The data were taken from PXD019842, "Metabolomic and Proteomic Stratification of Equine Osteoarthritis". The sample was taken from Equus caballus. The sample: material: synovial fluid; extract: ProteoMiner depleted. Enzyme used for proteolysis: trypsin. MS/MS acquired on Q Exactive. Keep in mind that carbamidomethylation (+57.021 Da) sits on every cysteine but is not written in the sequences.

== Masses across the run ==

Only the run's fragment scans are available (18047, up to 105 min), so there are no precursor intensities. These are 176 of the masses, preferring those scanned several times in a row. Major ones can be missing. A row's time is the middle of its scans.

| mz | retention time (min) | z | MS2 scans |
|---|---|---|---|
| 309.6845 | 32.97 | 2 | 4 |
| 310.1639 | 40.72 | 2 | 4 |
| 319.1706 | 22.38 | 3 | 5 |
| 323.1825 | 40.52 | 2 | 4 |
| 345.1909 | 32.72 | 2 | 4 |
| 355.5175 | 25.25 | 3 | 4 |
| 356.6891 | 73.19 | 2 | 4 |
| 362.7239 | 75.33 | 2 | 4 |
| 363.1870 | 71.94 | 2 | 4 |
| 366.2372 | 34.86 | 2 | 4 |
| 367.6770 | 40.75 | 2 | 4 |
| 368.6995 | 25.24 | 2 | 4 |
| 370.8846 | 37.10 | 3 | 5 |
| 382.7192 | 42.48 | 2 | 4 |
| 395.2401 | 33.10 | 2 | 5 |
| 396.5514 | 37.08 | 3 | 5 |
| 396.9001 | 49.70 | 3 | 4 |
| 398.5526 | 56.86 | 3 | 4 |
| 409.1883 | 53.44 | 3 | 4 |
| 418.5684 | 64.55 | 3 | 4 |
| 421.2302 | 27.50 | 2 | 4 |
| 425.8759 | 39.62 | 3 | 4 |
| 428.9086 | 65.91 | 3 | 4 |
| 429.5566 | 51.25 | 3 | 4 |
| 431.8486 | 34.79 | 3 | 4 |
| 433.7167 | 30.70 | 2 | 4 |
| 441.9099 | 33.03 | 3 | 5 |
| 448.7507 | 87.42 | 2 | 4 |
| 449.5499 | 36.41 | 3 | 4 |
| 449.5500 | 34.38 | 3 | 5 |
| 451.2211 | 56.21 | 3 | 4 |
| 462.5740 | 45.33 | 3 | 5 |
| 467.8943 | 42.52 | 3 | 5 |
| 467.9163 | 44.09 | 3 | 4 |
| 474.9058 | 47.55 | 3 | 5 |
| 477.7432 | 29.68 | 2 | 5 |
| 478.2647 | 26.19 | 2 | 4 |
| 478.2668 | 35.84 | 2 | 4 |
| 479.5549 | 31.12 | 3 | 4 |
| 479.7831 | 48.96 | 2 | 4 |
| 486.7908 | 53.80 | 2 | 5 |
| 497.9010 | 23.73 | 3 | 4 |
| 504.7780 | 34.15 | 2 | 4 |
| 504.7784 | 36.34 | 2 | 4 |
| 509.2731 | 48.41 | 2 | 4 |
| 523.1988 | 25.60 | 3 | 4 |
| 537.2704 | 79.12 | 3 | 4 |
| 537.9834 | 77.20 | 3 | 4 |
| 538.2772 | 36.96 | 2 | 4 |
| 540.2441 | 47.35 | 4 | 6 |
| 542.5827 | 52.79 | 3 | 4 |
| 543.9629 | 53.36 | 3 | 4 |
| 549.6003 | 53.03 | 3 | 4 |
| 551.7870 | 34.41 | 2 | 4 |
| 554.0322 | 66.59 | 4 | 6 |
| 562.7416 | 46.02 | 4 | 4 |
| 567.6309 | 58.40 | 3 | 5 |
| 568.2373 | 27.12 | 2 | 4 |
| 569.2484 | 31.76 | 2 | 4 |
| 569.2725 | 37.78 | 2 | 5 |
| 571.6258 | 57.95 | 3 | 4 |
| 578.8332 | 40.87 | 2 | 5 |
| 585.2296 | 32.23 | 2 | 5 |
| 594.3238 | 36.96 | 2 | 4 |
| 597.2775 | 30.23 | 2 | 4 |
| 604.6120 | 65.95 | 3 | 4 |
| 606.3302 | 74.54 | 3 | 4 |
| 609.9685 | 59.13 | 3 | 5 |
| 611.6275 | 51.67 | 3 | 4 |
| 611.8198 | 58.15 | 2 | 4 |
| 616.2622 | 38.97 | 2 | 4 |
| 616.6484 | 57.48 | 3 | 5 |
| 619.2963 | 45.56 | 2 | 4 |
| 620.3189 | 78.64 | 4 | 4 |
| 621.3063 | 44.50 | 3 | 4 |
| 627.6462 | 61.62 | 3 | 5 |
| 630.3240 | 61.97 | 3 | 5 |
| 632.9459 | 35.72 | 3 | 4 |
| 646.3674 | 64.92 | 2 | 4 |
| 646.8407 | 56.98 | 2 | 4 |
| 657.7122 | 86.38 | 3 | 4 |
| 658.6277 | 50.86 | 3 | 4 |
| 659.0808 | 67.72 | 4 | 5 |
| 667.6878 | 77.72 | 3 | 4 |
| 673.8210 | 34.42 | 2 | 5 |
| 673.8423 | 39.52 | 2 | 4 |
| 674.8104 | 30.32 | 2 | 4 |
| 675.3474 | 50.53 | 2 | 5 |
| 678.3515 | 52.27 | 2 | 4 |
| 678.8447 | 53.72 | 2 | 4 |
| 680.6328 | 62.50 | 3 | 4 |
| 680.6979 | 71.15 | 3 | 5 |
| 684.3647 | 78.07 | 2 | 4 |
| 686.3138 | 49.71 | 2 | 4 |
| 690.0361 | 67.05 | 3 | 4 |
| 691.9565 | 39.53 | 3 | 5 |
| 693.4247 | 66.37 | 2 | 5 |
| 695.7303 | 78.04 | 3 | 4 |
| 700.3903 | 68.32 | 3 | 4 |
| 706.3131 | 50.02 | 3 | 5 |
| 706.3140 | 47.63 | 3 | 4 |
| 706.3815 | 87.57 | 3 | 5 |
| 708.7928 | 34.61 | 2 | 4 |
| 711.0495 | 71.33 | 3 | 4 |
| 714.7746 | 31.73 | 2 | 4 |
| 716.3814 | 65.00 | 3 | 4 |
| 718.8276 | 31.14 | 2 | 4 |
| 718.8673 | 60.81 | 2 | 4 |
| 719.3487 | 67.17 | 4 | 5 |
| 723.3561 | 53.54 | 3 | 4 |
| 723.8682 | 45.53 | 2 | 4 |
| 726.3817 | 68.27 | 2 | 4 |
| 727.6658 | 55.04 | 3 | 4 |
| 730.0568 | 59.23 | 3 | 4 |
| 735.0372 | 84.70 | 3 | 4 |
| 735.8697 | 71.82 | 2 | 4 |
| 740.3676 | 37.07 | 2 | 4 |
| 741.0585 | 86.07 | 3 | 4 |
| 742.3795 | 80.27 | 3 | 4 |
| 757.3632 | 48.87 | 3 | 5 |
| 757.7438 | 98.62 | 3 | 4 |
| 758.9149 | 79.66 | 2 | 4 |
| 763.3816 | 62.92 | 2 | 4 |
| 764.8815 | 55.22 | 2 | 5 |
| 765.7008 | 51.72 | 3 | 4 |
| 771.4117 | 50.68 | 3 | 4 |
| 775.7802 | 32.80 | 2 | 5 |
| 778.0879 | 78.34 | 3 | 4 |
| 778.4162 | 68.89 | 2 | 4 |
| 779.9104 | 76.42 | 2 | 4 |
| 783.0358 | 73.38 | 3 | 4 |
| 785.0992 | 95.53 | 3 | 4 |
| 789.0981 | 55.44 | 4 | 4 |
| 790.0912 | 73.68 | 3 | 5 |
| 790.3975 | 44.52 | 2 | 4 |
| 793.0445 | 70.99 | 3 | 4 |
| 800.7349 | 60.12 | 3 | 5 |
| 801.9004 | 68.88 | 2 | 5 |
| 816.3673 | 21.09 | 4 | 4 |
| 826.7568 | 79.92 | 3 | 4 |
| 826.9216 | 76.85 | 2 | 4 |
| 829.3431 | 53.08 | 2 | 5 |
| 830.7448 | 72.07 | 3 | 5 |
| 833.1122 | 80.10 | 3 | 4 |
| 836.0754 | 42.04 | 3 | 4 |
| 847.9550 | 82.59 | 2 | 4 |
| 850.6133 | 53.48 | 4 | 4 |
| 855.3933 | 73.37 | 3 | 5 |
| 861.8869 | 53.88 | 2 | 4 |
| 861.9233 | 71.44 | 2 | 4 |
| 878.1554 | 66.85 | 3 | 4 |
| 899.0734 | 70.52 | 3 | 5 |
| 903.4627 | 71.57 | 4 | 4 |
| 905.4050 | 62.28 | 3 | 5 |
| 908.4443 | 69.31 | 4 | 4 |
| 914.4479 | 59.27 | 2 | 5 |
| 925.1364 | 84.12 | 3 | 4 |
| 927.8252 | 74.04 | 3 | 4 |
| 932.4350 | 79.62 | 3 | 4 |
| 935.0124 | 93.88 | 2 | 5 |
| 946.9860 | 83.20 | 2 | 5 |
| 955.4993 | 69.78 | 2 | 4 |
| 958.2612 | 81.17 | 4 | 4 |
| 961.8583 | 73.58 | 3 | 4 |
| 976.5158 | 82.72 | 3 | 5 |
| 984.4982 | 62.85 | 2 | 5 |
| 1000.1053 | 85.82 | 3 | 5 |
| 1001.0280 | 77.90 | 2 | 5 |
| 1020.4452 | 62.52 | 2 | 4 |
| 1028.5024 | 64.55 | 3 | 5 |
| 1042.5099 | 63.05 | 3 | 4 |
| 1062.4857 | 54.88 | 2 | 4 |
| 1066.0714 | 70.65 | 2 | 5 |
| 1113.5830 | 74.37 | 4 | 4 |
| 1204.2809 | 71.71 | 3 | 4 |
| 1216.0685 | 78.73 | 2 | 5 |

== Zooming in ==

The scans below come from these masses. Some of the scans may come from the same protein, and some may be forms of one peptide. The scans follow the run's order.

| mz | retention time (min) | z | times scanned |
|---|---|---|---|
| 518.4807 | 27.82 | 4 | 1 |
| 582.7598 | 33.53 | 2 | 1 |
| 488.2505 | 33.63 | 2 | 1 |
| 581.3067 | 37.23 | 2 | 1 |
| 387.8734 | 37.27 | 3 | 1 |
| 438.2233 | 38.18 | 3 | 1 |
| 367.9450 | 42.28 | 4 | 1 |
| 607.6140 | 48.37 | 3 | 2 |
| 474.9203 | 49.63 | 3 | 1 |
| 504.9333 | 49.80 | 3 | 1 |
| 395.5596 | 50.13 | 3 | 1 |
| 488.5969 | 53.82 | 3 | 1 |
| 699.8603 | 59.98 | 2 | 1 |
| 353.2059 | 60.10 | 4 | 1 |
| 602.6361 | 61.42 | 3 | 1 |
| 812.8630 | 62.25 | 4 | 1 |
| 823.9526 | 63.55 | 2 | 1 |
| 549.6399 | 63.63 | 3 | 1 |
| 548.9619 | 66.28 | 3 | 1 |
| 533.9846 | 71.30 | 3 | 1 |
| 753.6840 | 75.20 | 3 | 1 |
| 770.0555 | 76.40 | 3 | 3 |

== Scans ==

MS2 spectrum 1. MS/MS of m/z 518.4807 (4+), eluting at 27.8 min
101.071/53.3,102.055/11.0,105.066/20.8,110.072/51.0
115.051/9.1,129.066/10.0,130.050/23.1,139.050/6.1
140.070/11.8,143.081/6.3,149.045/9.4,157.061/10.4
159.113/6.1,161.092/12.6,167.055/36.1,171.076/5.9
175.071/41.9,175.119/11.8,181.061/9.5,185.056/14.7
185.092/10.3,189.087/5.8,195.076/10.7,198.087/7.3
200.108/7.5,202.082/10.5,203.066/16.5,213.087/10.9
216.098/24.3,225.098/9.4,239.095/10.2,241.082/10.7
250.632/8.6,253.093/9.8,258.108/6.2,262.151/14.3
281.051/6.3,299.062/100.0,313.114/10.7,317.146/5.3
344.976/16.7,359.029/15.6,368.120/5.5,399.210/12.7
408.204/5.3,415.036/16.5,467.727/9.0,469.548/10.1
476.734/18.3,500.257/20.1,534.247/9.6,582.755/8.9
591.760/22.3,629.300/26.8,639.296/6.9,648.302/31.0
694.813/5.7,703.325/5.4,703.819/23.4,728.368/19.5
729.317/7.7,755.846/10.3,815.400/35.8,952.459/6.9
Labelled peaks:
* 175.119 = y1
* 262.151 = y2
* 399.210 = y3
* 200.108 = y3^2
* 500.257 = y4
* 250.632 = y4^2
* 629.300 = y5
* 728.368 = y6
* 815.400 = y7
* 408.204 = y7^2
* 952.459 = y8
* 476.734 = y8^2
* 534.247 = y9^2
* 591.760 = y10^2
* 648.302 = y11^2
* 755.846 = y13^2
* 203.066 = b2
* 467.727 = y8-18^2
* 582.755 = y10-18^2
* 639.296 = y11-18^2
* 703.325 = y12-18^2
* 703.819 = y12-17^2
* 185.056 = b2-18
* 313.114 = b3-18
* 175.071 = a2
* 161.092 = internal TS-28
* 171.076 = internal TS-18
* 189.087 = internal TS
* 198.087 = internal SQ-18
* 216.098 = internal SQ
* 225.098 = internal HS
* 253.093 = internal DH
* 258.108 = internal QE
* 317.146 = internal TSQ
* 368.120 = internal DDH
* 101.071 = imm Q
* 102.055 = imm E
* 110.072 = imm H
Possible peptides: {"DSQETSQLDDHSVETHSR": "99%"}

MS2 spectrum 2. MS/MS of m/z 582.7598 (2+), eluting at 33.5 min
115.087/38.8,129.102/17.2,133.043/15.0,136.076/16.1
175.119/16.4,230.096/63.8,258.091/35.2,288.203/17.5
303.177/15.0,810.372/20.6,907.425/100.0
Labelled peaks:
* 175.119 = y1
* 303.177 = y2
* 810.372 = y7
* 907.425 = y8
* 258.091 = b2
* 230.096 = a2
* 133.043 = imm C(cam)
* 136.076 = imm Y
Possible peptides: {"PCPGSAYEQR": "90%"}

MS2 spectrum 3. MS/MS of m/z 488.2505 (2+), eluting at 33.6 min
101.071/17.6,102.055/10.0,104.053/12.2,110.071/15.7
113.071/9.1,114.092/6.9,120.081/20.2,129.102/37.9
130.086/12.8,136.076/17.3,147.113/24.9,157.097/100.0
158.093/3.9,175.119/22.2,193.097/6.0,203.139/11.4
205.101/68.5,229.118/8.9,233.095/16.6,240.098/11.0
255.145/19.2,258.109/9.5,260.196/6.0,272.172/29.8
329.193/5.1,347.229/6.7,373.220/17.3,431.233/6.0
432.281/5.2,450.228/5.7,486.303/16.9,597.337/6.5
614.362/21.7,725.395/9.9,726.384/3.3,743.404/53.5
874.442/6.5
Labelled peaks:
* 175.119 = y1
* 272.172 = y2
* 373.220 = y3
* 486.303 = y4
* 614.362 = y5
* 743.404 = y6
* 874.442 = y7
* 233.095 = b2
* 158.093 = y1-17
* 255.145 = y2-17
* 597.337 = y5-17
* 725.395 = y6-18
* 726.384 = y6-17
* 205.101 = a2
* 240.098 = internal EQ-18
* 258.109 = internal EQ
* 101.071 = imm Q
* 102.055 = imm E
* 104.053 = imm M
Possible peptides: {"TMEQLTPR": "99%"}

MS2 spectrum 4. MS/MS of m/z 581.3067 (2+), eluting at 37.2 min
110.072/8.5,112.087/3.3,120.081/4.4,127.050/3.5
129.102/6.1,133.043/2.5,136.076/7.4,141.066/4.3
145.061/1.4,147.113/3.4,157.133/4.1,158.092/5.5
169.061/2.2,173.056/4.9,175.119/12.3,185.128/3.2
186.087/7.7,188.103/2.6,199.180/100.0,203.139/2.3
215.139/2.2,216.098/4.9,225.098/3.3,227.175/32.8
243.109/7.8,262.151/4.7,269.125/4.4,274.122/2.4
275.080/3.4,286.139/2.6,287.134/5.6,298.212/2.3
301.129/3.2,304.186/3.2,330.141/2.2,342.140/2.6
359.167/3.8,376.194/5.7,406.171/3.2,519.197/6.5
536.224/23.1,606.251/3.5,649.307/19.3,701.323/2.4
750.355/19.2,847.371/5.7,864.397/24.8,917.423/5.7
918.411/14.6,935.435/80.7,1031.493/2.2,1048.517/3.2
Labelled peaks:
* 175.119 = y1
* 262.151 = y2
* 376.194 = y3
* 536.224 = y4
* 649.307 = y5
* 750.355 = y6
* 864.397 = y7
* 935.435 = y8
* 1048.517 = y9
* 227.175 = b2
* 298.212 = b3
* 158.092 = y1-17
* 359.167 = y3-17
* 519.197 = y4-17
* 847.371 = y7-17
* 917.423 = y8-18
* 918.411 = y8-17
* 1031.493 = y9-17
* 199.180 = a2
* 157.133 = internal IA-28
* 185.128 = internal IA
* 186.087 = internal AN
* 188.103 = internal NT-28
* 215.139 = internal TL
* 216.098 = internal NT
* 269.125 = internal ANT-18
* 274.122 = internal LC
* 275.080 = internal CN
* 287.134 = internal ANT
* 112.087 = imm R-17
* 133.043 = imm C(cam)
Possible peptides: {"LIANTLCNSR": "99%"}

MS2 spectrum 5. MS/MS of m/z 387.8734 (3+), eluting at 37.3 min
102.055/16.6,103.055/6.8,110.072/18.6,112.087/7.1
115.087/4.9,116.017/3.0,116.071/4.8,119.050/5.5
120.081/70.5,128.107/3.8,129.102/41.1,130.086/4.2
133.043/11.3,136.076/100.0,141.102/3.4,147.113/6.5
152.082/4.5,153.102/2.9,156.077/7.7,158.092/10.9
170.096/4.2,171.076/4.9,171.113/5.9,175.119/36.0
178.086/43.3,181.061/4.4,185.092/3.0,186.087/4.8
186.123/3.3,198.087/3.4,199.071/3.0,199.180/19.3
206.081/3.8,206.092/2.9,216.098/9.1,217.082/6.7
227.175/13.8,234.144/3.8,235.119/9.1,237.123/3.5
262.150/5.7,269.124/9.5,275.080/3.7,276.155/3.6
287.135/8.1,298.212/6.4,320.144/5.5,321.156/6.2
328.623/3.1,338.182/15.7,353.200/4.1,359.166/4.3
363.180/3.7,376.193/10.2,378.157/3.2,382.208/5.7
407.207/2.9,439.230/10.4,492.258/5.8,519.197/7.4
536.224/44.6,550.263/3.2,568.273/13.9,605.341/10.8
Same neutral mass as scan 4, at another charge and at about the same time. Shared peaks include that scan's b2, b3, y1, y2, y3 and y4.
Labelled peaks:
* 175.119 = y1
* 262.150 = y2
* 376.193 = y3
* 536.224 = y4
* 227.175 = b2
* 298.212 = b3
* 158.092 = y1-17
* 359.166 = y3-17
* 519.197 = y4-17
* 199.180 = a2
* 269.124 = internal ANT-18
* 287.135 = internal ANT
* 112.087 = imm R-17
* 133.043 = imm C(cam)
Possible peptides: {"LIANTLCNSR": "99%"}

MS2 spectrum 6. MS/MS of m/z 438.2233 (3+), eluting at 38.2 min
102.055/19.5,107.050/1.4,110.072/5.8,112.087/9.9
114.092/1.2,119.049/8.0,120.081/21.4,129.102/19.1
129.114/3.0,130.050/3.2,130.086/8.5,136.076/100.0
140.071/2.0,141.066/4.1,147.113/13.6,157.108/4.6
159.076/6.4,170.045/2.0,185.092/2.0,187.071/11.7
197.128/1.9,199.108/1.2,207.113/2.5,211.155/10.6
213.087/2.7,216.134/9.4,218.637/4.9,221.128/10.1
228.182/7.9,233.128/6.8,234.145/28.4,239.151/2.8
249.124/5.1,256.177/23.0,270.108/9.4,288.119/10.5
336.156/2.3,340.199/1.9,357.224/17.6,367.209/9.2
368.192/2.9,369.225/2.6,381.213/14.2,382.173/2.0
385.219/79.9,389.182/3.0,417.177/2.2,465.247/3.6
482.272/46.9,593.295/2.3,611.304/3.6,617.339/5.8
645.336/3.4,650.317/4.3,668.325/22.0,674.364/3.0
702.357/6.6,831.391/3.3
Labelled peaks:
* 147.113 = y1
* 234.145 = y2
* 381.213 = y3
* 611.304 = y5
* 668.325 = y6
* 256.177 = b2
* 385.219 = b3
* 482.272 = b4
* 645.336 = b5
* 702.357 = b6
* 831.391 = b7
* 129.102 = y1-18
* 130.086 = y1-17
* 216.134 = y2-18
* 593.295 = y5-18
* 650.317 = y6-18
* 239.151 = b2-17
* 120.081 = b2-17^2
* 367.209 = b3-18
* 368.192 = b3-17
* 465.247 = b4-17
* 233.128 = b4-17^2
* 129.114 = a1
* 228.182 = a2
* 357.224 = a3
* 617.339 = a5
* 674.364 = a6
* 159.076 = internal GE-28
* 187.071 = internal GE
* 221.128 = internal TF-28
* 249.124 = internal TF
* 270.108 = internal GET-18
* 288.119 = internal GET
* 336.156 = internal TFS
* 102.055 = imm E
* 112.087 = imm R-17
* 136.076 = imm Y
Possible peptides: {"RVEPYGETFSK": "99%"}

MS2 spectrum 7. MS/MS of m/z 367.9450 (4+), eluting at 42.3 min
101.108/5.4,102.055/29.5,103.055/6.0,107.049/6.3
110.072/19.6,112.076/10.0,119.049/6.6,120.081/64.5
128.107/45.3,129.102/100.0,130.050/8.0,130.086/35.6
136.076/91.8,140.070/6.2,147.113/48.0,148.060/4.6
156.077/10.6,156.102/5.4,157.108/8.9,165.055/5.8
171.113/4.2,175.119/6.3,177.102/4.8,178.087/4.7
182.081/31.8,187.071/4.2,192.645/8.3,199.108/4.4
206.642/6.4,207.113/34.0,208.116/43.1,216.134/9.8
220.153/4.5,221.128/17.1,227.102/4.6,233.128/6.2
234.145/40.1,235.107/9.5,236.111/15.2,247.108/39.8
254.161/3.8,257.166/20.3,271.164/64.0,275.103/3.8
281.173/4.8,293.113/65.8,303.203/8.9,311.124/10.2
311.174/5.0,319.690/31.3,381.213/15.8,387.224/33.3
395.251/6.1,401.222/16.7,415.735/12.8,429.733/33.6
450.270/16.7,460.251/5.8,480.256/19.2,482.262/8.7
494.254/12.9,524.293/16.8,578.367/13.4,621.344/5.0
Compared with scan 6, this peptide measures about 156.10 Da heavier. Shared peaks include that scan's y1, y2 and y3.
Labelled peaks:
* 147.113 = y1
* 234.145 = y2
* 381.213 = y3
* 482.262 = y4
* 157.108 = b2^2
* 206.642 = b3^2
* 271.164 = b4^2
* 319.690 = b5^2
* 401.222 = b6^2
* 429.733 = b7^2
* 494.254 = b8^2
* 129.102 = y1-18
* 130.086 = y1-17
* 216.134 = y2-18
* 395.251 = b3-17
* 524.293 = b4-17
* 621.344 = b5-17
* 311.174 = b5-17^2
* 187.071 = internal GE
* 199.108 = internal EP-28
* 207.113 = internal FS-28
* 227.102 = internal EP
* 235.107 = internal FS
* 101.108 = imm K
* 102.055 = imm E
* 120.081 = imm F
* 136.076 = imm Y
Possible peptides: {"RRVEPYGETFSK": "99%"}

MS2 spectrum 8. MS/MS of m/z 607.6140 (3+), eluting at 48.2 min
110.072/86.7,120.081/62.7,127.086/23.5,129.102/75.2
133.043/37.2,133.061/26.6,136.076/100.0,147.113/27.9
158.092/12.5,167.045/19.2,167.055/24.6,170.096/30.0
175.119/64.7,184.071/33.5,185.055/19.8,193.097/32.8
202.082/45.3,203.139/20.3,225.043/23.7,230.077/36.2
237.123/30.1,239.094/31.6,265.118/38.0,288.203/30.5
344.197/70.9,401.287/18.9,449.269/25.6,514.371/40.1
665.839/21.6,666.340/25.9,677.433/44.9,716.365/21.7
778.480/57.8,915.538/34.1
Labelled peaks:
* 175.119 = y1
* 288.203 = y2
* 401.287 = y3
* 514.371 = y4
* 677.433 = y5
* 778.480 = y6
* 915.538 = y7
* 665.839 = y11^2
* 716.365 = y12^2
* 230.077 = b2
* 158.092 = y1-17
* 449.269 = y7-18^2
* 202.082 = a2
* 237.123 = internal TY-28
* 265.118 = internal TY
* 110.072 = imm H
* 133.043 = imm C(cam)
* 136.076 = imm Y
* 666.340 = y11^2+i
Possible peptides: {"NDCTGNEDHTYLILR": "99%"}

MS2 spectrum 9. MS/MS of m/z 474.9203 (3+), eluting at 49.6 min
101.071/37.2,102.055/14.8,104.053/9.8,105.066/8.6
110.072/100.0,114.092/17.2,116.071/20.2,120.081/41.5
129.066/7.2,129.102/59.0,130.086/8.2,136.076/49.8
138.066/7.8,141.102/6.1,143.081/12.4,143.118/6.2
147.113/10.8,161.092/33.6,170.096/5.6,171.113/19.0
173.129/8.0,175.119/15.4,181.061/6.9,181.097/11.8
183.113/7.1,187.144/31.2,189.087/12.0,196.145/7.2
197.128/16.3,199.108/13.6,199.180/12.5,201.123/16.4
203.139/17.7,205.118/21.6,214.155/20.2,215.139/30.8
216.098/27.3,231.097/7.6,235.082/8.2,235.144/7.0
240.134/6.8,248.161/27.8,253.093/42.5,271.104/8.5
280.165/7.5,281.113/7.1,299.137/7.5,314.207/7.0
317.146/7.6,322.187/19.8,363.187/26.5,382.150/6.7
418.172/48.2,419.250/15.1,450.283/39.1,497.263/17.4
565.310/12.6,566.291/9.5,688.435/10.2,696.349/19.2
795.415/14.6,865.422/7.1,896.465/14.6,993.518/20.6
Labelled peaks:
* 147.113 = y1
* 450.283 = y3
* 565.310 = y4
* 696.349 = y5
* 795.415 = y6
* 896.465 = y7
* 993.518 = y8
* 497.263 = y8^2
* 189.087 = b2
* 317.146 = b3
* 129.102 = y1-18
* 130.086 = y1-17
* 299.137 = b3-18
* 161.092 = a2
* 101.071 = imm Q
* 104.053 = imm M
* 120.081 = imm F
Possible peptides: {"TSQLPTVMDFRK": "99%"}

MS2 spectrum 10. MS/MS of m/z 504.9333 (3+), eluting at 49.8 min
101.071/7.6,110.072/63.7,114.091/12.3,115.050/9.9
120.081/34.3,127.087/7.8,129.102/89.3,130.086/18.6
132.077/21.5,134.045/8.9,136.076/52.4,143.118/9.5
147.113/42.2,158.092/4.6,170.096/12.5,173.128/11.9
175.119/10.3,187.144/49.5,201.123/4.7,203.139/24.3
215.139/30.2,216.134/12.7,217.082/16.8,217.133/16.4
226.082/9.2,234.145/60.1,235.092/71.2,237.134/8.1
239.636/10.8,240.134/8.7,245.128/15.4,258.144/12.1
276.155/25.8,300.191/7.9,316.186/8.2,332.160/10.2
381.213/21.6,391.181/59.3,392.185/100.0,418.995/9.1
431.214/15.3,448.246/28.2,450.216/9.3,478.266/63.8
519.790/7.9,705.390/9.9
Labelled peaks:
* 147.113 = y1
* 234.145 = y2
* 381.213 = y3
* 478.266 = y4
* 239.636 = y4^2
* 705.390 = y6
* 129.102 = y1-18
* 130.086 = y1-17
* 216.134 = y2-18
* 519.790 = y9-18^2
* 226.082 = b2-17
* 332.160 = internal PFS
* 101.071 = imm Q
* 110.072 = imm H
* 120.081 = imm F
Possible peptides: {"NQDVHTINLPFSK": "90%"}

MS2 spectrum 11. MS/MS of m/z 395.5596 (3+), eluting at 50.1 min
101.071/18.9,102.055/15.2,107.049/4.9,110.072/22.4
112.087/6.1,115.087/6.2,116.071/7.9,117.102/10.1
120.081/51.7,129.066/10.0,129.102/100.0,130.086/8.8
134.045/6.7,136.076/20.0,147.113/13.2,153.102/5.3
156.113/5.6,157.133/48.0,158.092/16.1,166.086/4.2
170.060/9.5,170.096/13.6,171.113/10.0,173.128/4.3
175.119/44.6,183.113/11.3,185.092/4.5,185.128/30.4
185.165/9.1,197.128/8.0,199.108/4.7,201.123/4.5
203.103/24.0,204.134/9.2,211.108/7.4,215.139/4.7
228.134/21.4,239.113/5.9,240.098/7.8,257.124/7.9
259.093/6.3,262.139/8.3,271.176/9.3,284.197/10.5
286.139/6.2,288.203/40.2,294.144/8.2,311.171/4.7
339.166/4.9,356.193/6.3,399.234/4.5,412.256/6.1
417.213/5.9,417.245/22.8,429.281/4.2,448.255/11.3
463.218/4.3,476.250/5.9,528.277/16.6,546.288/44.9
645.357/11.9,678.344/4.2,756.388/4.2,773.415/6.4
Labelled peaks:
* 175.119 = y1
* 288.203 = y2
* 417.245 = y3
* 546.288 = y4
* 645.357 = y5
* 773.415 = y6
* 185.128 = b2
* 284.197 = b3
* 412.256 = b4
* 158.092 = y1-17
* 271.176 = y2-17
* 399.234 = y3-18
* 528.277 = y4-18
* 756.388 = y6-17
* 157.133 = a2
* 356.193 = internal VQQ
* 101.071 = imm Q
* 102.055 = imm E
* 112.087 = imm R-17
Possible peptides: {"ALVQQVEELR": "99%"}

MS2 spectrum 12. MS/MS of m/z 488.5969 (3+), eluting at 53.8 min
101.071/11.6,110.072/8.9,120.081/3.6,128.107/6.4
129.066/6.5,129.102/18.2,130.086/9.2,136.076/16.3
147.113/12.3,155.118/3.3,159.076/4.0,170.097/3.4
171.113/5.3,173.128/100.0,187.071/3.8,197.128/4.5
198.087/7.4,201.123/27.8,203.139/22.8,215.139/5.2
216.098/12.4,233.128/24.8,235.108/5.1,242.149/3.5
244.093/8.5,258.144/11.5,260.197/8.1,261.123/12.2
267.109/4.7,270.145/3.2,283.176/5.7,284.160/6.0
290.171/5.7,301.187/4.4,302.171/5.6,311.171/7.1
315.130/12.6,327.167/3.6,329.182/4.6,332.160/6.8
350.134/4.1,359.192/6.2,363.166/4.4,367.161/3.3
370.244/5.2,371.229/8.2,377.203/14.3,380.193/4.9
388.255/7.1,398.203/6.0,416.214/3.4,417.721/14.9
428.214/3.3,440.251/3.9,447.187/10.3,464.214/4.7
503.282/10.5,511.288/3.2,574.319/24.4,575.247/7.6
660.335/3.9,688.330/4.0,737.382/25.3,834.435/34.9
Labelled peaks:
* 147.113 = y1
* 260.197 = y2
* 388.255 = y3
* 503.282 = y4
* 574.319 = y5
* 737.382 = y6
* 834.435 = y7
* 417.721 = y7^2
* 201.123 = b2
* 258.144 = b3
* 329.182 = b4
* 416.214 = b5
* 129.102 = y1-18
* 130.086 = y1-17
* 370.244 = y3-18
* 371.229 = y3-17
* 311.171 = b4-18
* 398.203 = b5-18
* 511.288 = b6-18
* 173.128 = a2
* 301.187 = a4
* 129.066 = internal GA
* 159.076 = internal AS
* 171.113 = internal LG
* 187.071 = internal AD
* 197.128 = internal LT-18
* 198.087 = internal GAS-18
* 215.139 = internal LT
* 216.098 = internal GAS
* 233.128 = internal PY-28
* 235.108 = internal YA
* 242.149 = internal QL
* 244.093 = internal DQ
* 261.123 = internal PY
* 284.160 = internal SLT-18
* 302.171 = internal SLT
* 315.130 = internal ADQ
* 332.160 = internal PYA
* 350.134 = internal YAD
* 428.214 = internal ADQL
* 447.187 = internal PYAD
* 575.247 = internal PYADQ
* 688.330 = internal PYADQL
* 101.071 = imm Q
* 136.076 = imm Y
Possible peptides: {"SLGASLTPYADQLK": "99%"}

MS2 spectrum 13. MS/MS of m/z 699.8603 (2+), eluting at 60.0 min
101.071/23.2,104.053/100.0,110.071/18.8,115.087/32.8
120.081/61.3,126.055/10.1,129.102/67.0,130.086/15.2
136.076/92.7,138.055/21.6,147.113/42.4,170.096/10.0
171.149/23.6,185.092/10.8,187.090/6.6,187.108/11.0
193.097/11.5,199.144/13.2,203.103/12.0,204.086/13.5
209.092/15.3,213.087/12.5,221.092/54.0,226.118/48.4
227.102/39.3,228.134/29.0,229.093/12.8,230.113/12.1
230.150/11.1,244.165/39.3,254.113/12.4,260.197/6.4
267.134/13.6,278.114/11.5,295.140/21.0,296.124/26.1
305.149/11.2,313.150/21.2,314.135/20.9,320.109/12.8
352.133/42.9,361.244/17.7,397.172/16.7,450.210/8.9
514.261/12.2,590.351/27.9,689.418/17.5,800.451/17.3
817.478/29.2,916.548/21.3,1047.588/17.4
Labelled peaks:
* 147.113 = y1
* 260.197 = y2
* 361.244 = y3
* 590.351 = y5
* 689.418 = y6
* 817.478 = y7
* 916.548 = y8
* 1047.588 = y9
* 221.092 = b2
* 352.133 = b3
* 129.102 = y1-18
* 130.086 = y1-17
* 800.451 = y7-17
* 193.097 = a2
* 228.134 = internal VQ
* 230.113 = internal TQ
* 320.109 = internal GMM
* 101.071 = imm Q
* 104.053 = imm M
* 136.076 = imm Y
Possible peptides: {"YGMMVQVTQTLK": "99%"}

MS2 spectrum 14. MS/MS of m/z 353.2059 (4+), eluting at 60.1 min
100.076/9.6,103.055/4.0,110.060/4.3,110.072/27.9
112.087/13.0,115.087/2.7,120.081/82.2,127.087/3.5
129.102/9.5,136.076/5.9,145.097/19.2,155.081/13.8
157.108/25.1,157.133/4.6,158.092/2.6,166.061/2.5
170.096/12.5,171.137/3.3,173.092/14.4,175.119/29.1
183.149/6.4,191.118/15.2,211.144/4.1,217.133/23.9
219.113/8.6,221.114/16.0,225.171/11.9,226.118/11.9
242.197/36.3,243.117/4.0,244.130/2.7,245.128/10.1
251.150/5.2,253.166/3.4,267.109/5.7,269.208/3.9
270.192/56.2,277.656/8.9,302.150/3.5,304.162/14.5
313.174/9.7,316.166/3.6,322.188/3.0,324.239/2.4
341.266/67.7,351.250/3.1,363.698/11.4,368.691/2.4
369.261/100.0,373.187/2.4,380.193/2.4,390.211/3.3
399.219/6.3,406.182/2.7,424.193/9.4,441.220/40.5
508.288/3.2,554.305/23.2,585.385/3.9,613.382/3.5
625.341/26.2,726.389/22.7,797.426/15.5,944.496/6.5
Labelled peaks:
* 175.119 = y1
* 304.162 = y2
* 441.220 = y3
* 221.114 = y3^2
* 554.305 = y4
* 277.656 = y4^2
* 625.341 = y5
* 313.174 = y5^2
* 726.389 = y6
* 363.698 = y6^2
* 797.426 = y7
* 399.219 = y7^2
* 944.496 = y8
* 270.192 = b2
* 369.261 = b3
* 613.382 = b5
* 157.108 = y1-18
* 158.092 = y1-17
* 424.193 = y3-17
* 390.211 = y7-18^2
* 253.166 = b2-17
* 127.087 = b2-17^2
* 351.250 = b3-18
* 242.197 = a2
* 341.266 = a3
* 585.385 = a5
* 145.097 = internal AT-28
* 155.081 = internal AT-18
* 173.092 = internal AT
* 191.118 = internal FA-28
* 217.133 = internal PF-28
* 219.113 = internal FA
* 226.118 = internal ATA-18
* 244.130 = internal ATA
* 245.128 = internal PF
* 251.150 = internal LH
* 267.109 = internal HE
* 316.166 = internal PFA
* 322.188 = internal ALH
* 380.193 = internal LHE
* 110.072 = imm H
* 112.087 = imm R-17
* 120.081 = imm F
Possible peptides: {"RLVPFATALHER": "99%"}

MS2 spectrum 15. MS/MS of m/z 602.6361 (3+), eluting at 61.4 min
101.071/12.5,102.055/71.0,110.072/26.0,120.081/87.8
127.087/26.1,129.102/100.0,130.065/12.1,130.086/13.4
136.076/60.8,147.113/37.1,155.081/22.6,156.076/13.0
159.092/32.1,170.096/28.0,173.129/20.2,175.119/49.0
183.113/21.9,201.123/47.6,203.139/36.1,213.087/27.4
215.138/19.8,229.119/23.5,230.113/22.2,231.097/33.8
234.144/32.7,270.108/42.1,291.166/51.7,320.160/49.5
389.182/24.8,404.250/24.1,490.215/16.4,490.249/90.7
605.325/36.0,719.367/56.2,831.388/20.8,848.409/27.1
Labelled peaks:
* 147.113 = y1
* 234.144 = y2
* 291.166 = y3
* 404.250 = y4
* 605.325 = y7
* 719.367 = y8
* 848.409 = y9
* 155.081 = b2
* 270.108 = b3
* 129.102 = y1-18
* 130.086 = y1-17
* 831.388 = y9-17
* 127.087 = a2
* 102.055 = imm E
* 120.081 = imm F
Possible peptides: {"GPDFLVTEVENGGSLGSK": "99%"}

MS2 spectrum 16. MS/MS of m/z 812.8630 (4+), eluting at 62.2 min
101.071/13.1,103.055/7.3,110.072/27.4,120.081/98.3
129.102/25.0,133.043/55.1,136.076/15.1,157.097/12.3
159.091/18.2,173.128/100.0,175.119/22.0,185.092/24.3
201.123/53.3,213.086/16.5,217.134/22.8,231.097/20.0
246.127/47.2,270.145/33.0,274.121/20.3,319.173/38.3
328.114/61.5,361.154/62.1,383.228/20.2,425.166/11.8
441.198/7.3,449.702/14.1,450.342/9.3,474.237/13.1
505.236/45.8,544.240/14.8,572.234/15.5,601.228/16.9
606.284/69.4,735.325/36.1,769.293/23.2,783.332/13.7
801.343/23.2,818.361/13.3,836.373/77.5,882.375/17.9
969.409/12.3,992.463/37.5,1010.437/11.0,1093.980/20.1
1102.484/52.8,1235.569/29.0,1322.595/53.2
Labelled peaks:
* 175.119 = y1
* 319.173 = y3
* 505.236 = y5
* 606.284 = y6
* 735.325 = y7
* 836.373 = y8
* 992.463 = y10
* 1235.569 = y12
* 1322.595 = y13
* 1010.437 = y19^2
* 1102.484 = y21^2
* 201.123 = b2
* 361.154 = b3
* 474.237 = b4
* 801.343 = b7
* 818.361 = y8-18
* 1093.980 = y21-17^2
* 783.332 = b7-18
* 173.128 = a2
* 129.102 = internal GV-28
* 157.097 = internal GV
* 185.092 = internal PS
* 213.086 = internal PD
* 231.097 = internal TE
* 246.127 = internal CL-28
* 274.121 = internal CL
* 328.114 = internal PDD
* 425.166 = internal PDDP
* 441.198 = internal LPDD
* 572.234 = internal PDDPF
* 110.072 = imm H
* 120.081 = imm F
* 133.043 = imm C(cam)
* 159.091 = imm W
Possible peptides: {"TVCLPDDPFPSGTECHISGWGVTETGEGSR": "99%"}

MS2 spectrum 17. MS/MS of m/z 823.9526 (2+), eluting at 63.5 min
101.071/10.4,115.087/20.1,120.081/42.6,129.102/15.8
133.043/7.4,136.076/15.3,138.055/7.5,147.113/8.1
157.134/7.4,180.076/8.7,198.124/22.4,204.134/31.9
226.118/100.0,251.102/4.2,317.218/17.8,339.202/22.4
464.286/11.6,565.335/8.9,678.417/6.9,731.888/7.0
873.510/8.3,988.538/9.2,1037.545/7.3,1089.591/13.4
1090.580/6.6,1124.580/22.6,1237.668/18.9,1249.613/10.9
Labelled peaks:
* 147.113 = y1
* 204.134 = y2
* 317.218 = y3
* 464.286 = y4
* 565.335 = y5
* 678.417 = y6
* 1037.545 = y9
* 1124.580 = y10
* 1237.668 = y11
* 731.888 = y13^2
* 129.102 = y1-18
* 157.134 = a2
* 198.124 = internal PQ-28
* 226.118 = internal PQ
* 339.202 = internal PQL
* 101.071 = imm Q
* 120.081 = imm F
Possible peptides: {"IAPQLSTEELTFLGK": "99%"}
Probable co-eluting peptide: YSFCTDSAVLVQTR (2+), giving b2 251.102, y8 873.510, y9 988.538, y10 1089.591, y11 1249.613

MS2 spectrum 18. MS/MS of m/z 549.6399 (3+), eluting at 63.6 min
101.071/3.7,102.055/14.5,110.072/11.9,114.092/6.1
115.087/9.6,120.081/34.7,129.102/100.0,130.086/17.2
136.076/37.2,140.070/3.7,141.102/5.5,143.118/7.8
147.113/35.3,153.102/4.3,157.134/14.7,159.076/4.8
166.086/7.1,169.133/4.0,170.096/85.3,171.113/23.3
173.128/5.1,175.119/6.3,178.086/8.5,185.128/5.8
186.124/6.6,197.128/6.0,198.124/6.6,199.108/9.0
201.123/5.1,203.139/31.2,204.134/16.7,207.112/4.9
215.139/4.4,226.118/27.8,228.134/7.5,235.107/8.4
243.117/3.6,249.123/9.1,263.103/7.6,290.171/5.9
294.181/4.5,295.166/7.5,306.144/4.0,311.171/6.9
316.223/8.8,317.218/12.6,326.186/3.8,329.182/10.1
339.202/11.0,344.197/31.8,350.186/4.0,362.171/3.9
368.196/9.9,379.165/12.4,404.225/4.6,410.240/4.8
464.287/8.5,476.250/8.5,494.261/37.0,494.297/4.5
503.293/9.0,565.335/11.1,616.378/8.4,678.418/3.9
Same neutral mass as scan 17, at another charge and at about the same time. Shared peaks include that scan's y1, y2, y3, y4, y5 and y6.
Labelled peaks:
* 147.113 = y1
* 204.134 = y2
* 317.218 = y3
* 464.287 = y4
* 565.335 = y5
* 678.418 = y6
* 185.128 = b2
* 410.240 = b4
* 129.102 = y1-18
* 130.086 = y1-17
* 186.124 = y2-18
* 157.134 = a2
* 101.071 = imm Q
* 102.055 = imm E
* 120.081 = imm F
Possible peptides: {"IAPQLSTEELTFLGK": "99%"}

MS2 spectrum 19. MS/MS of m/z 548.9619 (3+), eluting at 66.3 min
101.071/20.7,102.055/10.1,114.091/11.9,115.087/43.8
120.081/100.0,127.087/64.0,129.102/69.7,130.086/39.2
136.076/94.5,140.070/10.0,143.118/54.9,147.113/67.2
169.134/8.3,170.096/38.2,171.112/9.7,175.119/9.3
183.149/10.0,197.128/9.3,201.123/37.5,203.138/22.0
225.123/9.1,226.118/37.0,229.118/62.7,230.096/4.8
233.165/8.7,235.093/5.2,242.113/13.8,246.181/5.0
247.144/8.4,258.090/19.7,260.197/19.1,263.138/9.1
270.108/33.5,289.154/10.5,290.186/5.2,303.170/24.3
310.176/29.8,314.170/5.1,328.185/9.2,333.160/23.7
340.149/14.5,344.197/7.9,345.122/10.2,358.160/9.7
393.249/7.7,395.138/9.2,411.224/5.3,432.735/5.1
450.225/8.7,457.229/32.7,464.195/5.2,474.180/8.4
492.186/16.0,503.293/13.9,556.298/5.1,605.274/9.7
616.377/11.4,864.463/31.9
Labelled peaks:
* 147.113 = y1
* 260.197 = y2
* 864.463 = y7
* 432.735 = y7^2
* 229.118 = b2
* 457.229 = b4
* 556.298 = b5
* 129.102 = y1-18
* 130.086 = y1-17
* 201.123 = a2
* 328.185 = internal LDV
* 340.149 = internal ELD-18
* 345.122 = internal PCS
* 358.160 = internal ELD
* 395.138 = internal CSF
* 605.274 = internal PCSFI
* 101.071 = imm Q
* 102.055 = imm E
* 120.081 = imm F
Possible peptides: {"VELDVPQPCSFILK": "90%"}

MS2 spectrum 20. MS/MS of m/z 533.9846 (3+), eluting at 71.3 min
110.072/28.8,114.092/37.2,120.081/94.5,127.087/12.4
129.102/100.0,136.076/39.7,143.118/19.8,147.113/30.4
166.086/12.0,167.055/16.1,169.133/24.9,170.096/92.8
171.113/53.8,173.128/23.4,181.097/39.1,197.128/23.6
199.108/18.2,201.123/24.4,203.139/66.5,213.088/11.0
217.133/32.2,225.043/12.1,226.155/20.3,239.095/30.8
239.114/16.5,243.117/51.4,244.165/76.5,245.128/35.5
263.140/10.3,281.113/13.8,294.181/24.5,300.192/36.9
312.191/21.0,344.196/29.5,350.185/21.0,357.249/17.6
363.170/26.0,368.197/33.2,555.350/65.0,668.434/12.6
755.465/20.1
Labelled peaks:
* 147.113 = y1
* 244.165 = y2
* 357.249 = y3
* 555.350 = y5
* 668.434 = y6
* 755.465 = y7
* 201.123 = b2
* 129.102 = y1-18
* 226.155 = y2-18
* 173.128 = a2
* 294.181 = internal IPT-18
* 300.192 = internal VLS
* 312.191 = internal IPT
* 344.196 = internal PFV
* 120.081 = imm F
Possible peptides: {"LSTSPFVLSIPTLPK": "99%"}

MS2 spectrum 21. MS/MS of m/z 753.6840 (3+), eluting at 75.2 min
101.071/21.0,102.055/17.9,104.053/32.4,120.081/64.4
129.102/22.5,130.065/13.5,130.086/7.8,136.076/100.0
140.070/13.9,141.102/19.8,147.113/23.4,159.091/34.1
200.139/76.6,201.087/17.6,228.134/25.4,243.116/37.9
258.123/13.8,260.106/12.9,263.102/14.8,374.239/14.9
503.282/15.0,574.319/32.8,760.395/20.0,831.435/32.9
Labelled peaks:
* 147.113 = y1
* 374.239 = y3
* 503.282 = y4
* 574.319 = y5
* 760.395 = y6
* 831.435 = y7
* 228.134 = b2
* 129.102 = y1-18
* 130.086 = y1-17
* 200.139 = a2
* 201.087 = internal AE
* 258.123 = internal AW
* 260.106 = internal MQ
* 263.102 = internal DF
* 101.071 = imm Q
* 102.055 = imm E
* 104.053 = imm M
* 120.081 = imm F
* 136.076 = imm Y
* 159.091 = imm W
Possible peptides: {"NLTDFAEQYSMQAWAENLK": "90%"}

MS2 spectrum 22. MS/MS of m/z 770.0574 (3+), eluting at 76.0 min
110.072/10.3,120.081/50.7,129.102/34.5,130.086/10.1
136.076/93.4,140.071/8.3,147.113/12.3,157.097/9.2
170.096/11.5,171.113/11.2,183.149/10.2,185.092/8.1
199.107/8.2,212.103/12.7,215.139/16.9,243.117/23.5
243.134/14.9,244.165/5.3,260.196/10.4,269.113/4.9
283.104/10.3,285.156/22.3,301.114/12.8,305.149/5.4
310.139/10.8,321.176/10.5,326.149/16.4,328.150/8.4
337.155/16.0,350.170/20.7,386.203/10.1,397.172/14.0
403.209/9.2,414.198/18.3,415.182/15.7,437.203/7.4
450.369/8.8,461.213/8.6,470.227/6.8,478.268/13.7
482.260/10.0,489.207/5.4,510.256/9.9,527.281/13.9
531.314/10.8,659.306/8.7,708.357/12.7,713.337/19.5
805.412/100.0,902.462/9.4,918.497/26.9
Labelled peaks:
* 147.113 = y1
* 260.196 = y2
* 478.268 = y4
* 708.357 = y6
* 805.412 = y7
* 403.209 = y7^2
* 918.497 = y8
* 243.134 = b2
* 414.198 = b4
* 527.281 = b5
* 902.462 = b8
* 129.102 = y1-18
* 130.086 = y1-17
* 397.172 = b4-17
* 510.256 = b5-17
* 215.139 = a2
* 386.203 = a4
* 171.113 = internal PT-28
* 199.107 = internal PT
* 212.103 = internal PN
* 283.104 = internal EGN-18
* 285.156 = internal GNL
* 301.114 = internal EGN
* 310.139 = internal PTE-18
* 328.150 = internal PTE
* 415.182 = internal PTES
* 489.207 = internal PNNY
* 659.306 = internal PTESML
* 120.081 = imm F
* 136.076 = imm Y
Possible peptides: {"IEGNLIFDPNNYLPTESMLK": "99%"}

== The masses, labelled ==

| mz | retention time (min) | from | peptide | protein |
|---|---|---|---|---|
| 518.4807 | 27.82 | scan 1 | DSQETSQLDDHSVETHSR | SPP1 |
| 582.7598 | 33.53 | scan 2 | PCPGSAYEQR | CFP |
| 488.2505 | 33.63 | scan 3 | TMEQLTPR | APOB |
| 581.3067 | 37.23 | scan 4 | LIANTLCNSR | HABP2 |
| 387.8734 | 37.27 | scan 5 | LIANTLCNSR | HABP2 |
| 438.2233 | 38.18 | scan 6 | RVEPYGETFSK | APOA4 |
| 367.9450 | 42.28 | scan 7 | RRVEPYGETFSK | APOA4 |
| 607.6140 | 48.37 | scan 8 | NDCTGNEDHTYLILR | APOB |
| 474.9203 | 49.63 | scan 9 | TSQLPTVMDFRK | APOB |
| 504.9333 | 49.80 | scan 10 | NQDVHTINLPFSK | APOB |
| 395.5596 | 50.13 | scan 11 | ALVQQVEELR | APOA4 |
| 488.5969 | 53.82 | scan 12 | SLGASLTPYADQLK | APOA4 |
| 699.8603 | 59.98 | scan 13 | YGMMVQVTQTLK | APOB |
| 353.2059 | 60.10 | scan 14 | RLVPFATALHER | APOA4 |
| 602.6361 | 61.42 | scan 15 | GPDFLVTEVENGGSLGSK | PKM |
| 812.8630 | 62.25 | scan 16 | TVCLPDDPFPSGTECHISGWGVTETGEGSR | HABP2 |
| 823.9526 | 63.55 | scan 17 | IAPQLSTEELTFLGK | AFM |
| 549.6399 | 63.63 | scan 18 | IAPQLSTEELTFLGK | AFM |
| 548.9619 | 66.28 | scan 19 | VELDVPQPCSFILK | APOB |
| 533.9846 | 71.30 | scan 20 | LSTSPFVLSIPTLPK | APOB |
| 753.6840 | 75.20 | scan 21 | NLTDFAEQYSMQAWAENLK | APOB |
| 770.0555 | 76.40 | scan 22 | IEGNLIFDPNNYLPTESMLK | APOB |

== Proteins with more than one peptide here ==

- Scans 3, 8, 9, 10, 13, 19, 20, 21 and 22: 9 peptides of Apolipoprotein B (APOB, A0A3Q2HRX3). These scans cover residues 75-88, 271-282, 471-485, 493-500, 616-627, 650-669, 2057-2069, 2555-2573 and 3766-3780 of its 4562 residues.
- Scans 4, 5 and 16: 2 peptides of Factor VII-activating protease (HABP2, A0A5F5PJC3). These scans cover residues 392-421 and 430-439 of its 519 residues.
- Scans 6, 7, 11, 12 and 14: 5 peptides of Apolipoprotein A-IV (APOA4, A0A5F5PEE6). These scans cover residues 79-90, 174-187 and 305-326 of its 381 residues.